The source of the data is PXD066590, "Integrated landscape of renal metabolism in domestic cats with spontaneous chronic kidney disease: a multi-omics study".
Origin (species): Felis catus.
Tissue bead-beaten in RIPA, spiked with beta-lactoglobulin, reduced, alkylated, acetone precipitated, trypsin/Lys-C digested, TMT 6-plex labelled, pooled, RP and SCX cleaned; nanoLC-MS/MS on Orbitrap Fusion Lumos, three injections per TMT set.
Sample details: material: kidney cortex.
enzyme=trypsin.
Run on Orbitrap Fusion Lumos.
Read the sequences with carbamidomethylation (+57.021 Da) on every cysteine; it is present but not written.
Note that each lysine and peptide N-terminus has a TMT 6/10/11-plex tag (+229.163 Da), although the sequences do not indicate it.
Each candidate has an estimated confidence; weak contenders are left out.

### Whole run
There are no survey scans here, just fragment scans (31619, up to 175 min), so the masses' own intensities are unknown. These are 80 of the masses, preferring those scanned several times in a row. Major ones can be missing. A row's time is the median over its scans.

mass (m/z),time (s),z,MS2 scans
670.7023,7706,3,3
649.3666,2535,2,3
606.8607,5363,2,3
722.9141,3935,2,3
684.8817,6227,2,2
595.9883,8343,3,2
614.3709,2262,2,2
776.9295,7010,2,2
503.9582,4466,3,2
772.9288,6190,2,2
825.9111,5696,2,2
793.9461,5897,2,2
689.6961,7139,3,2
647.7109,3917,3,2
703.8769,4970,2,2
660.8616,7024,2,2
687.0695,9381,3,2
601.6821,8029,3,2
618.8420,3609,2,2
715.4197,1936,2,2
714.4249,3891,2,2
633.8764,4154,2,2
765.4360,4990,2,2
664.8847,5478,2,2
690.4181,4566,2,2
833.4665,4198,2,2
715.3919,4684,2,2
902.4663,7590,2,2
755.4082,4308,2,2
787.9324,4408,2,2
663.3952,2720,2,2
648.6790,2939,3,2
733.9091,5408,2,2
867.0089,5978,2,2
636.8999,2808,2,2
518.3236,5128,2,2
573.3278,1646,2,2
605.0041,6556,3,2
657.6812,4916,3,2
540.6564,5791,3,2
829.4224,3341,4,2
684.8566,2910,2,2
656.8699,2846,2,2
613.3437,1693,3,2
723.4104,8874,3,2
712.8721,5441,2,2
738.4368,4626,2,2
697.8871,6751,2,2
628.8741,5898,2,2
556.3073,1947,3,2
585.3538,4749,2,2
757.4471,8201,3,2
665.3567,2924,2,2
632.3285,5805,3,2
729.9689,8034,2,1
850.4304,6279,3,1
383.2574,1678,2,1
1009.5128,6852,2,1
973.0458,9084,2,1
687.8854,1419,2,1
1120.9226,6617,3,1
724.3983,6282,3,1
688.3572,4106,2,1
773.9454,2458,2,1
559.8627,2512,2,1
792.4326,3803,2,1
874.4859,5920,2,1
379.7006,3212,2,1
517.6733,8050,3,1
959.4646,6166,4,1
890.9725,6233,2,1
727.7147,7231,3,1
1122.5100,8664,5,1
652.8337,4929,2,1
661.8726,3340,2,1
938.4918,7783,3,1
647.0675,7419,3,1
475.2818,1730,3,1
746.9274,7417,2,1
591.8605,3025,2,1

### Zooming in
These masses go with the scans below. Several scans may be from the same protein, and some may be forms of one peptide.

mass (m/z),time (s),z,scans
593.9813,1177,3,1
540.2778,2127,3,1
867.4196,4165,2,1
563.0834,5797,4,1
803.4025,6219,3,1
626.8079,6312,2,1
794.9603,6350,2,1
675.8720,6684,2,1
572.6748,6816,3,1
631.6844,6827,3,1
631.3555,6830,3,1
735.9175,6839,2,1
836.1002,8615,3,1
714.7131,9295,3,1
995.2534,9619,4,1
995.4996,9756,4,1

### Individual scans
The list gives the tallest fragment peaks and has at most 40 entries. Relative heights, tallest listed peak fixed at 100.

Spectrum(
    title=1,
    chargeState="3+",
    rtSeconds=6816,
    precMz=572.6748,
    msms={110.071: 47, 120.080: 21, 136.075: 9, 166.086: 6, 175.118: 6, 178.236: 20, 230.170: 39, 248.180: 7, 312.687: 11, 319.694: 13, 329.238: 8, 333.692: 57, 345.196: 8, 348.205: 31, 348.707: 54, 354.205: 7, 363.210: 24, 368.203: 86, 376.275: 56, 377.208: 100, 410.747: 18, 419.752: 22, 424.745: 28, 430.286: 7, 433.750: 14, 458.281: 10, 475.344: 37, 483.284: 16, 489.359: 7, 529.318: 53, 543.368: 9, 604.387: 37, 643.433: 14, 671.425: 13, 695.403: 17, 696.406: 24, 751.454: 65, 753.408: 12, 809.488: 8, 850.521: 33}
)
What each peak is: [(376.275, "y1+ +K"), (475.344, "y2+ +V"), (604.387, "y3+ +E"), (751.454, "y4+ +F"), (850.521, "y5+ +V"), (345.196, "b1+ +D"), (458.281, "b2+ +I"), (529.318, "b3+ +A"), (333.692, "b4++ +H"), (753.408, "b5+ +S"), (377.208, "b5++"), (433.750, "b6++ +I"), (483.284, "b7++ +V"), (368.203, "b5-H2O++"), (424.745, "b6-H2O++"), (430.286, "a2+"), (110.071, "imm(H)"), (120.080, "imm(F)"), (230.170, "tag ion")]
Proposed peptides:
1) DIAHSIVFEVK, probability 0.99
Source protein: Ubiquitin-like modifier-activating enzyme ATG7 (CPT2, A0ABI7XJM3)

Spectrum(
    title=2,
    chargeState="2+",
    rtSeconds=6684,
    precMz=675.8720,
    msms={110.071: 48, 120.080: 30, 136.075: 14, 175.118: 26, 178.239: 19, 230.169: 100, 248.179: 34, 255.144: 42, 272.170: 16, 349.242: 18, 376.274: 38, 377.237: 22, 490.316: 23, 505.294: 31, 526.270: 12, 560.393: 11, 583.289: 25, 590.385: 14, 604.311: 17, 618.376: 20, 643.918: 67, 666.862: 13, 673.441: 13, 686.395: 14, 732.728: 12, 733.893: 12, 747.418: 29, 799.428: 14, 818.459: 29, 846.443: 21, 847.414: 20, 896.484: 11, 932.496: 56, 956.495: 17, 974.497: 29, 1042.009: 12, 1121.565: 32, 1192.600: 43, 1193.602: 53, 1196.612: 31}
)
What each peak is: [(175.118, "y1+ +R"), (272.170, "y2+ +P"), (604.311, "y5+ +ANF"), (846.443, "y7+ +IE"), (974.497, "y8+ +Q"), (377.237, "b1+ +F"), (505.294, "b2+ +Q"), (618.376, "b3+ +I"), (747.418, "b4+ +E"), (818.459, "b5+ +A"), (932.496, "b6+ +N"), (255.144, "y2-NH3+"), (956.495, "y8-H2O+"), (349.242, "a1+"), (590.385, "a3+"), (666.862, "parent-H2O++"), (120.080, "imm(F)"), (230.169, "tag ion")]
Proposed peptides:
1) FQIEANFPR, probability 0.99
Source protein: UBX domain-containing protein (FAF2, A0ABI7ZLQ4)

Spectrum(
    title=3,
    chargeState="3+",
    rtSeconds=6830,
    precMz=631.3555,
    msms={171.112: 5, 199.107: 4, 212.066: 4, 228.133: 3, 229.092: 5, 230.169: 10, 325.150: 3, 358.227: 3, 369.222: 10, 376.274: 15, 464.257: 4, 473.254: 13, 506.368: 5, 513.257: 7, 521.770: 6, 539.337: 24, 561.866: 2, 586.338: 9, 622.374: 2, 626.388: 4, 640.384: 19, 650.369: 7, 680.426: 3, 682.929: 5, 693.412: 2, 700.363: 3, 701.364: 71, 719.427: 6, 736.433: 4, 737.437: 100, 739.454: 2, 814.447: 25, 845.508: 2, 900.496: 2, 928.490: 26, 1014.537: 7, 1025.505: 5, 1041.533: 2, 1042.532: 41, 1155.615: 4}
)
What each peak is: [(376.274, "y1+ +K"), (539.337, "y2+ +Y"), (640.384, "y3+ +T"), (737.437, "y4+ +P"), (369.222, "y4++"), (358.227, "b1+ +Q"), (473.254, "b2+ +D"), (586.338, "b3+ +L"), (701.364, "b4+ +D"), (814.447, "b5+ +I"), (928.490, "b6+ +N"), (1042.532, "b7+ +N"), (1155.615, "b8+ +I"), (622.374, "y3-H2O+"), (719.427, "y4-H2O+"), (1025.505, "b7-NH3+"), (900.496, "a6+"), (1014.537, "a7+"), (171.112, "int. PT-CO"), (199.107, "int. PT"), (228.133, "int. IN"), (229.092, "int. NN"), (230.169, "tag ion")]
Proposed peptides:
1) QDLDINNIPTYK, probability 0.99
Source protein: Calbindin (CALB1, A0ABI7YN78)

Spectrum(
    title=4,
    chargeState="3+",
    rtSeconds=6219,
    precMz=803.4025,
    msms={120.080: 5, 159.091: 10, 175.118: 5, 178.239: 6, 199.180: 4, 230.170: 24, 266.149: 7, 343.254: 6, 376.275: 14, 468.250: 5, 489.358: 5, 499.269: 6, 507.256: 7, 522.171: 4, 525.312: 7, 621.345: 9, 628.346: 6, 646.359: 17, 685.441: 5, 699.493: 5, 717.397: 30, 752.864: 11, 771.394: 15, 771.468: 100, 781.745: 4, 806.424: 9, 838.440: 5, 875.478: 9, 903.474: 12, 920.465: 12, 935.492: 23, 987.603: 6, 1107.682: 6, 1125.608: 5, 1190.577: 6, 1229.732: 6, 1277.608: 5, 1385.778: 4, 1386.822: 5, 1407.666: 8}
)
What each peak is: [(175.118, "y1+ +R"), (525.312, "y5+"), (838.440, "y8+ +PSE"), (935.492, "y9+ +P"), (468.250, "y9++"), (1407.666, "y14+"), (752.864, "y15++ +P"), (343.254, "b1+ +I"), (646.359, "b4+ +SSE"), (717.397, "b5+ +A"), (903.474, "b6+ +W"), (628.346, "b4-H2O+"), (875.478, "a6+"), (266.149, "int. PPA"), (159.091, "imm(W)"), (230.170, "tag ion")]
Proposed peptides:
1) ISSEAWPPAGSCPPSEPGPVR as its M+1 isotope, probability 0.90
Source protein: SH3 domain-containing protein (HCLS1, A0ABI7YSE6)

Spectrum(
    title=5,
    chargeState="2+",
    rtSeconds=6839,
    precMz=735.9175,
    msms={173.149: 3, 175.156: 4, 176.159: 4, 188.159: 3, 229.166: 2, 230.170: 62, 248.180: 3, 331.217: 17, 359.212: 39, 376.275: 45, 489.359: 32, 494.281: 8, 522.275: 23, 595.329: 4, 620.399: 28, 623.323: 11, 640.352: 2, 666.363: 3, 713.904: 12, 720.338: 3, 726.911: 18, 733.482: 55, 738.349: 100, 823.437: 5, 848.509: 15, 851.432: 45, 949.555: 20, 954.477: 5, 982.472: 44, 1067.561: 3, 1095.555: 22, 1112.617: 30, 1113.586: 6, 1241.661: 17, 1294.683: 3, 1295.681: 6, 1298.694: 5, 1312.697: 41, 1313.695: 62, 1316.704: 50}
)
What each peak is: [(376.275, "y1+ +K"), (489.359, "y2+ +L"), (620.399, "y3+ +M"), (733.482, "y4+ +L"), (848.509, "y5+ +D"), (949.555, "y6+ +T"), (1112.617, "y7+ +Y"), (359.212, "b1+ +E"), (522.275, "b2+ +Y"), (623.323, "b3+ +T"), (738.349, "b4+ +D"), (851.432, "b5+ +L"), (982.472, "b6+ +M"), (1095.555, "b7+ +L"), (720.338, "b4-H2O+"), (331.217, "a1+"), (494.281, "a2+"), (595.329, "a3+"), (823.437, "a5+"), (954.477, "a6+"), (1067.561, "a7+"), (726.911, "parent-H2O++"), (230.170, "tag ion")]
Proposed peptides:
1) EYTDLMLK, probability 0.99
Source protein: Calbindin (CALB1, A0ABI7YN78)

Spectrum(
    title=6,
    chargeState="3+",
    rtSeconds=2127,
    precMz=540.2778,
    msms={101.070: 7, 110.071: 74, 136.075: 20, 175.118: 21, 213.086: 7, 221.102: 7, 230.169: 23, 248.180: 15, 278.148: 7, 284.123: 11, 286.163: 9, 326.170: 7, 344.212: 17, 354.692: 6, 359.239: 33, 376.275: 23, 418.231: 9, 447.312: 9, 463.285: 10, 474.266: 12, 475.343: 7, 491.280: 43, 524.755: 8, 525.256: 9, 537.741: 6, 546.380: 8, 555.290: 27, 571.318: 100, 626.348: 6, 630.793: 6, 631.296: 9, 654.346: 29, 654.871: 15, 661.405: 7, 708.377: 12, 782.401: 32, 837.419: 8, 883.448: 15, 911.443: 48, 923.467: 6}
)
What each peak is: [(175.118, "y1+ +R"), (359.239, "y3+ +LA"), (474.266, "y4+ +D"), (571.318, "y5+ +P"), (286.163, "y5++"), (708.377, "y6+ +H"), (354.692, "y6++"), (837.419, "y7+ +E"), (344.212, "b1+ +N"), (491.280, "b2+ +F"), (654.346, "b3+ +Y"), (782.401, "b4+ +Q"), (911.443, "b5+ +E"), (524.755, "b6++ +H"), (630.793, "b8++ +PD"), (463.285, "a2+"), (626.348, "a3+"), (883.448, "a5+"), (213.086, "int. PD"), (326.170, "int. PDL"), (101.070, "imm(Q)"), (110.071, "imm(H)"), (136.075, "imm(Y)"), (230.169, "tag ion"), (525.256, "b6++ 13C"), (631.296, "b8++ 13C")]
Proposed peptides:
1) NFYQEHPDLAR, probability 0.99
Source protein: Probable ATP-dependent RNA helicase DDX5 (DDX5, A0ABI7ZW51)

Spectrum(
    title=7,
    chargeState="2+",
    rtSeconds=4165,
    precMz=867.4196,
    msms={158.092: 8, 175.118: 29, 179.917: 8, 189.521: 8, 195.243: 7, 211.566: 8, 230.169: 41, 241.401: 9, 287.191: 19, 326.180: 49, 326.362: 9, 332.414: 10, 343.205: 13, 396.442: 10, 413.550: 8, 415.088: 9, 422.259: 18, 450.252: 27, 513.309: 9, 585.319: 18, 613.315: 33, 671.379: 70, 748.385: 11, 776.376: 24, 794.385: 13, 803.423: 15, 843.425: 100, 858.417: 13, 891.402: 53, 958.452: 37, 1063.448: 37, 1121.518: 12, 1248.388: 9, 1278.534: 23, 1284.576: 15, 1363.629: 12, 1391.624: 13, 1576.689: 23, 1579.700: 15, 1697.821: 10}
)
What each peak is: [(175.118, "y1+ +R"), (343.205, "y3+ +PA"), (513.309, "y5+ +GL"), (671.379, "y7+ +SA"), (843.425, "y9+ +GD"), (958.452, "y10+ +N[+0.9840]"), (1121.518, "y11+ +Y"), (1284.576, "y12+ +Y"), (287.191, "b1+ +G"), (450.252, "b2+ +Y"), (613.315, "b3+ +Y"), (776.376, "b4+ +Y"), (891.402, "b5+ +N[+0.9840]"), (1063.448, "b7+ +GD"), (1278.534, "b10+ +SAG"), (1391.624, "b11+ +L"), (158.092, "y1-NH3+"), (326.180, "y3-NH3+"), (422.259, "a2+"), (585.319, "a3+"), (748.385, "a4+"), (1363.629, "a11+"), (230.169, "tag ion")]
Proposed peptides:
1) GYYYN[+0.9840]GDSAGLPAR, probability 0.99
Source protein: Ubiquitin-like modifier-activating enzyme ATG7 (CPT2, A0ABI7XJM3)

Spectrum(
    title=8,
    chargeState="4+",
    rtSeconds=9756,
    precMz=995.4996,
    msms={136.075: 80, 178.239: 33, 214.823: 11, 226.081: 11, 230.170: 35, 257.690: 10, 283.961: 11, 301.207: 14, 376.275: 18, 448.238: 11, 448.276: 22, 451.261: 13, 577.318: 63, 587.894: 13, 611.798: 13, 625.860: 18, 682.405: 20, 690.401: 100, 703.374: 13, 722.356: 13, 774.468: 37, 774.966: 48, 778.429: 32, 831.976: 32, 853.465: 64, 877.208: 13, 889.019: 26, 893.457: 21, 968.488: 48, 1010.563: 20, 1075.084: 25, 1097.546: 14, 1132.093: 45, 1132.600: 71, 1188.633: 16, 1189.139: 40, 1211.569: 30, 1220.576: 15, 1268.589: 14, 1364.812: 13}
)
What each peak is: [(376.275, "y1+ +K"), (778.429, "y4+ +LCE"), (893.457, "y5+ +D"), (625.860, "y6++ +K"), (682.405, "y7++ +L"), (774.468, "y9++ +AL"), (831.976, "y10++ +D"), (1132.093, "y15++"), (1188.633, "y16++ +I"), (301.207, "b1+ +A"), (448.276, "b2+ +F"), (577.318, "b3+ +E"), (690.401, "b4+ +L"), (853.465, "b5+ +Y"), (968.488, "b6+ +D"), (1211.569, "b8+ +QD"), (1268.589, "b9+ +G"), (136.075, "imm(Y)"), (230.170, "tag ion"), (774.966, "y9++ 13C"), (1132.600, "y15++ 13C"), (1189.139, "y16++ 13C")]
Proposed peptides:
1) AFELYDQDGN[+0.9840]GYIDENELDALLKDLCEK, probability 0.60
2) AFELYDQDGNGYIDEN[+0.9840]ELDALLKDLCEK, probability 0.35
The site of the modification is ambiguous.
Source protein: Calbindin (CALB1, A0ABI7YN78)

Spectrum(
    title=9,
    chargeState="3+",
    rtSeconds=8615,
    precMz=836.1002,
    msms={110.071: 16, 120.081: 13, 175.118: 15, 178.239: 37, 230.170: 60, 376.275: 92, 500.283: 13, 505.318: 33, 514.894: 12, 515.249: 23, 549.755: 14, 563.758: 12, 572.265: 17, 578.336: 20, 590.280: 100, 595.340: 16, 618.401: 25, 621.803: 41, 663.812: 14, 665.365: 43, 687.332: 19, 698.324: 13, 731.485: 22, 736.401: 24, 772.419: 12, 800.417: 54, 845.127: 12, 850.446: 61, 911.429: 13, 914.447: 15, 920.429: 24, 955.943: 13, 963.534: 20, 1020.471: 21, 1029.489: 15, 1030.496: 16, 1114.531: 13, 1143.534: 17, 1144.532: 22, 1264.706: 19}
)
What each peak is: [(376.275, "y1+ +K"), (578.336, "y3+ +SD"), (665.365, "y4+ +S"), (736.401, "y5+ +A"), (850.446, "y6+ +N"), (963.534, "y7+ +L"), (1264.706, "y10+ +TSL"), (590.280, "b3+ +NMD"), (687.332, "b4+ +P"), (800.417, "b5+ +L"), (914.447, "b6+ +N"), (1029.489, "b7+ +D"), (1143.534, "b8+ +N"), (572.265, "b3-H2O+"), (772.419, "a5+"), (230.170, "tag ion"), (1030.496, "b7+ 13C"), (1144.532, "b8+ 13C")]
Proposed peptides:
1) NMDPLNDNVTSLLNASSDK, probability 0.99
Source protein: Myosin heavy chain 11 (MYH11, A0ABI7XPR3)

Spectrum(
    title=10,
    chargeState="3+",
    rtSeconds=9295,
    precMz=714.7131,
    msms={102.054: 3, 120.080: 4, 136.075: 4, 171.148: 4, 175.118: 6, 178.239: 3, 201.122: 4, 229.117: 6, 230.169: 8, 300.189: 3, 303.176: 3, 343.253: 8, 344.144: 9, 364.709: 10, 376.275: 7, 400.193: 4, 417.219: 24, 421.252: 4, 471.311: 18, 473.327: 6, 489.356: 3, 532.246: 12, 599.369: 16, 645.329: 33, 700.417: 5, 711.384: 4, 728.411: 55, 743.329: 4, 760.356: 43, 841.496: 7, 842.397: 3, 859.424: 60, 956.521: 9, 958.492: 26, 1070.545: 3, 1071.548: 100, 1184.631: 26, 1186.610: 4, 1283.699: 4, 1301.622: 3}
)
What each peak is: [(175.118, "y1+ +R"), (303.176, "y2+ +Q"), (417.219, "y3+ +N"), (532.246, "y4+ +D"), (645.329, "y5+ +L"), (760.356, "y6+ +D"), (859.424, "y7+ +V"), (958.492, "y8+ +V"), (1186.610, "y10+ +DL"), (1301.622, "y11+ +D"), (343.253, "b1+ +L"), (471.311, "b2+ +Q"), (599.369, "b3+ +Q"), (728.411, "b4+ +E"), (841.496, "b5+ +L"), (956.521, "b6+ +D"), (1071.548, "b7+ +D"), (1184.631, "b8+ +L"), (1283.699, "b9+ +V"), (400.193, "y3-NH3+"), (743.329, "y6-NH3+"), (842.397, "y7-NH3+"), (711.384, "b4-NH3+"), (700.417, "a4+"), (201.122, "int. LD-CO"), (229.117, "int. LD"), (344.144, "int. LDD"), (102.054, "imm(E)"), (230.169, "tag ion")]
Proposed peptides:
1) LQQELDDLVVDLDNQR, probability 0.99
Source protein: Myosin heavy chain 11 (MYH11, A0ABI7XPR3)

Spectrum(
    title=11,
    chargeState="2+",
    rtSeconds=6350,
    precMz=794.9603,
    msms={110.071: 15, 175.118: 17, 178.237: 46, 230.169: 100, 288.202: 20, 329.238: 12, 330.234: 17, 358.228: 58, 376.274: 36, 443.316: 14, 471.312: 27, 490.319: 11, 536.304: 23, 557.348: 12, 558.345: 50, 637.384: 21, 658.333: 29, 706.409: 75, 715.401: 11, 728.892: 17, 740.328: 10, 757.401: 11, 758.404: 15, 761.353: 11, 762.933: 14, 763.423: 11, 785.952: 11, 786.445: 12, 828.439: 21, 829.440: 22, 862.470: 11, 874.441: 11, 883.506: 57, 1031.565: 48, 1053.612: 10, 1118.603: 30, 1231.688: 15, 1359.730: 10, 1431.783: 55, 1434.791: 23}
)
What each peak is: [(376.274, "y1+ +K"), (536.304, "y2+ +C"), (706.409, "y4+ +GI"), (1031.565, "y7+ +PLD"), (1118.603, "y8+ +S"), (1231.688, "y9+ +L"), (358.228, "b1+ +Q"), (471.312, "b2+ +L"), (558.345, "b3+ +S"), (883.506, "b6+ +PLD"), (1053.612, "b8+ +GI"), (637.384, "b4-H2O+"), (330.234, "a1+"), (443.316, "a2+"), (785.952, "parent-H2O++"), (786.445, "parent-NH3++"), (230.169, "tag ion")]
Proposed peptides:
1) QLSPLDGICK, probability 0.99
Source protein: Saposin B-type domain-containing protein (LOC123384520, A0ABI7VZ12)

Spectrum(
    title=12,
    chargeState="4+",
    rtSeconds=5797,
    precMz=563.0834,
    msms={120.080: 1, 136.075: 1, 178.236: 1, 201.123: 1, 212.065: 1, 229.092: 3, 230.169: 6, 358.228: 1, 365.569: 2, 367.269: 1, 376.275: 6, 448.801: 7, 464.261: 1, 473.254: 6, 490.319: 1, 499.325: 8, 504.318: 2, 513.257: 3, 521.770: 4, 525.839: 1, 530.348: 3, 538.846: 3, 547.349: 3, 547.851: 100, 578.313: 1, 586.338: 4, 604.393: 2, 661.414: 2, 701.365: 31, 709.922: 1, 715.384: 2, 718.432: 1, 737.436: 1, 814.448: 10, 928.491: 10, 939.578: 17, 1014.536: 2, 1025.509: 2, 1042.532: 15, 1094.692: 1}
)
Compared with scan 3, this peptide measures about 357.26 Da heavier. Recurring here: scan 3's b1+, b2+, b3+, b4+, b5+, b6+, b7+ and y1+. Moved by the same mass, divided by the ion's charge: that scan's y4+ to 1094.692 (y5+ here), y4++ to 547.851 (y5++ here).
What each peak is: [(376.275, "y1+ +K"), (367.269, "y2++ +K"), (448.801, "y3++ +Y"), (499.325, "y4++ +T"), (1094.692, "y5+ +P"), (547.851, "y5++"), (365.569, "y5+++"), (604.393, "y6++ +I"), (661.414, "y7++ +N"), (718.432, "y8++ +N"), (358.228, "b1+ +Q"), (473.254, "b2+ +D"), (586.338, "b3+ +L"), (701.365, "b4+ +D"), (814.448, "b5+ +I"), (928.491, "b6+ +N"), (1042.532, "b7+ +N"), (490.319, "y4-H2O++"), (538.846, "y5-H2O++"), (709.922, "y8-NH3++"), (1025.509, "b7-NH3+"), (1014.536, "a7+"), (229.092, "int. NN"), (136.075, "imm(Y)"), (230.169, "tag ion")]
Proposed peptides:
1) QDLDINNIPTYKK, probability 0.99
Source protein: Calbindin (CALB1, A0ABI7YN78)

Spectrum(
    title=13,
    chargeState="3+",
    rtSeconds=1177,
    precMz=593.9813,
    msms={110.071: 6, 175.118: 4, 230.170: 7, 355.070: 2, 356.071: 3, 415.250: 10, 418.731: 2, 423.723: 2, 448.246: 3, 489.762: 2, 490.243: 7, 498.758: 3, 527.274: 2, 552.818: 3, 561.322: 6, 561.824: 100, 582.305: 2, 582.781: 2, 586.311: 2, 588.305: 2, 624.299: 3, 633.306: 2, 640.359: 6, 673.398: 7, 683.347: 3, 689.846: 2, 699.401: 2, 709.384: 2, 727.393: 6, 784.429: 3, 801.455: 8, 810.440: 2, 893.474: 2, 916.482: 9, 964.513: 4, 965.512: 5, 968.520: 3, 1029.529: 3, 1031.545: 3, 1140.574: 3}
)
What each peak is: [(175.118, "y1+ +R"), (673.398, "y6+"), (801.455, "y7+ +Q"), (916.482, "y8+ +D"), (527.274, "y9++ +H"), (1140.574, "y10+ +S"), (683.347, "y12++ +PQ"), (415.250, "b2+ +GQ"), (640.359, "b4+ +PQ"), (727.393, "b5+ +S"), (490.243, "b7++ +HD"), (582.781, "b9++ +QG"), (633.306, "b10++ +T"), (689.846, "b11++ +L"), (784.429, "y7-NH3+"), (709.384, "b5-H2O+"), (423.723, "b6-H2O++"), (624.299, "b10-H2O++"), (699.401, "a5+"), (588.305, "parent-NH3+++"), (110.071, "imm(H)"), (230.170, "tag ion")]
Proposed peptides:
1) GQPQSHDQGTLVQR, probability 0.99
Source protein: PDZ and LIM domain 5 (PDLIM5, A0ABI7XXG6)

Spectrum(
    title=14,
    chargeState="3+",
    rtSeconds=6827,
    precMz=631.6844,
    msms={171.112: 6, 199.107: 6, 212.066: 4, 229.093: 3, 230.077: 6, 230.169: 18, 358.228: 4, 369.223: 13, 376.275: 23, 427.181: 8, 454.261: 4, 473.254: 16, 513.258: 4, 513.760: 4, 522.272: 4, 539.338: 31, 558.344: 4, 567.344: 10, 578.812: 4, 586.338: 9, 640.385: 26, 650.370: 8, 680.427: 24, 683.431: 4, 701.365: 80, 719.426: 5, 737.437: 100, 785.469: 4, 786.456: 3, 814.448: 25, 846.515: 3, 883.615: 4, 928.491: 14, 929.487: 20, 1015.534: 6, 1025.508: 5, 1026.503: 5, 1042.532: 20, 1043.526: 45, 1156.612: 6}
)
Against scan 3, this peptide measures about 0.99 Da heavier. The peaks in common include that scan's b4+, b5+, b6+, y1+, y2+, y3+, y4+ and y4++. Shifted by that mass: scan 3's b7+ to 1043.526.
What each peak is: [(376.275, "y1+ +K"), (539.338, "y2+ +Y"), (640.385, "y3+ +T"), (737.437, "y4+ +P"), (369.223, "y4++"), (358.228, "b1+ +Q"), (473.254, "b2+ +D"), (586.338, "b3+ +L"), (701.365, "b4+ +D"), (814.448, "b5+ +I"), (928.491, "b6+ +N"), (1043.526, "b7+ +N[+0.9840]"), (719.426, "y4-H2O+"), (1025.508, "b7-H2O+"), (558.344, "a3+"), (786.456, "a5+"), (171.112, "int. PT-CO"), (199.107, "int. PT"), (230.077, "int. NN[+0.9840]"), (230.169, "tag ion"), (1026.503, "b7-H2O+ 13C")]
Proposed peptides:
1) QDLDINN[+0.9840]IPTYK, probability 0.75
2) QDLDIN[+0.9840]NIPTYK, probability 0.20
The site of the modification is ambiguous.
Source protein: Calbindin (CALB1, A0ABI7YN78)

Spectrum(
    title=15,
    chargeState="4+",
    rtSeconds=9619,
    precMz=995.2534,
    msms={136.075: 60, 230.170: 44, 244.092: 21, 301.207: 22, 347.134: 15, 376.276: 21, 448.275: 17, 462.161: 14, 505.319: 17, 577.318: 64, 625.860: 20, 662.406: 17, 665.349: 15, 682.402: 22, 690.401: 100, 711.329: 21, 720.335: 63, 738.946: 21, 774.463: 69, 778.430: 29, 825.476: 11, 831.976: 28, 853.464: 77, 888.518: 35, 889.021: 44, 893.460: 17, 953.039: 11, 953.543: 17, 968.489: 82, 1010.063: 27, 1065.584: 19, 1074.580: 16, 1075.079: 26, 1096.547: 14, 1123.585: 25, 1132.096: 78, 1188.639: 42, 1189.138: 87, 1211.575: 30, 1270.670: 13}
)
What each peak is: [(376.276, "y1+ +K"), (505.319, "y2+ +E"), (665.349, "y3+ +C"), (778.430, "y4+ +L"), (893.460, "y5+ +D"), (625.860, "y6++ +K"), (682.402, "y7++ +L"), (738.946, "y8++ +L"), (774.463, "y9++ +A"), (831.976, "y10++ +D"), (888.518, "y11++ +L"), (953.039, "y12++ +E"), (1010.063, "y13++ +N"), (1074.580, "y14++ +E"), (1132.096, "y15++ +D"), (1188.639, "y16++ +I"), (301.207, "b1+ +A"), (448.275, "b2+ +F"), (577.318, "b3+ +E"), (690.401, "b4+ +L"), (853.464, "b5+ +Y"), (968.489, "b6+ +D"), (1096.547, "b7+ +Q"), (1211.575, "b8+ +D"), (1065.584, "y14-H2O++"), (1123.585, "y15-NH3++"), (662.406, "a4+"), (244.092, "int. DQ"), (136.075, "imm(Y)"), (230.170, "tag ion"), (889.021, "y11++ 13C"), (953.543, "y12++ 13C"), (1075.079, "y14++ 13C"), (1189.138, "y16++ 13C")]
Proposed peptides:
1) AFELYDQDGNGYIDENELDALLKDLCEK, probability 0.99
Source protein: Calbindin (CALB1, A0ABI7YN78)

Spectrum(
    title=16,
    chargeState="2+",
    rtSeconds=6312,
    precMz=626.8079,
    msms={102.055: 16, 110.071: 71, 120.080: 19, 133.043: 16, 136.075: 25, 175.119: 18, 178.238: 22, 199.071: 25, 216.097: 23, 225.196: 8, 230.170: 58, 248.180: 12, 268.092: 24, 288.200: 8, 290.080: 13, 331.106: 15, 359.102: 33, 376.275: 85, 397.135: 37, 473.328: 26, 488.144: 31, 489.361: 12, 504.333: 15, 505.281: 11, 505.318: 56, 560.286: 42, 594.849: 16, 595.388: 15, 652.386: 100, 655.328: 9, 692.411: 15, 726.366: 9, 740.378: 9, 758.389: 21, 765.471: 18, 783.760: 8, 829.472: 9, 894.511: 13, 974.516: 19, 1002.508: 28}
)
What each peak is: none made
Proposed peptides: no reliable match

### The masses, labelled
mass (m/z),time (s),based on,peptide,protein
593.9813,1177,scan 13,GQPQSHDQGTLVQR,PDLIM5
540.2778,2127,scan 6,NFYQEHPDLAR,DDX5
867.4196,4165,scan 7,GYYYN[+0.9840]GDSAGLPAR,CPT2
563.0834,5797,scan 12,QDLDINNIPTYKK,CALB1
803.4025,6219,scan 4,ISSEAWPPAGSCPPSEPGPVR as its M+1 isotope,HCLS1
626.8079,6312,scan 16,no label,-
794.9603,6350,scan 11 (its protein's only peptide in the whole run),QLSPLDGICK,Saposin B-type domain-containing protein (A0ABI7VZ12) (rests on one peptide)
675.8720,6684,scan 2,FQIEANFPR,FAF2
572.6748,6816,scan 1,DIAHSIVFEVK,CPT2
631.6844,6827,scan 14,QDLDINN[+0.9840]IPTYK (site uncertain),CALB1
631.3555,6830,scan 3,QDLDINNIPTYK,CALB1
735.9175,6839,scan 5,EYTDLMLK,CALB1
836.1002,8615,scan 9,NMDPLNDNVTSLLNASSDK,MYH11
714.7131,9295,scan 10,LQQELDDLVVDLDNQR,MYH11
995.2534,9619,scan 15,AFELYDQDGNGYIDENELDALLKDLCEK,CALB1
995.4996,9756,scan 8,AFELYDQDGN[+0.9840]GYIDENELDALLKDLCEK (site uncertain),CALB1

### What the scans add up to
- Scans 1 and 7: 2 peptides of Ubiquitin-like modifier-activating enzyme ATG7 (CPT2, A0ABI7XJM3). These scans cover residues 155-168 and 384-394 of its 809 residues.
- Scans 3, 5, 8, 12, 14 and 15: 4 peptides of Calbindin (CALB1, A0ABI7YN78). These scans cover residues 145-152, 194-221 and 224-236 of its 261 residues.
- Scans 9 and 10: 2 peptides of Myosin heavy chain 11 (MYH11, A0ABI7XPR3). These scans cover residues 595-613 and 1425-1440 of its 1972 residues.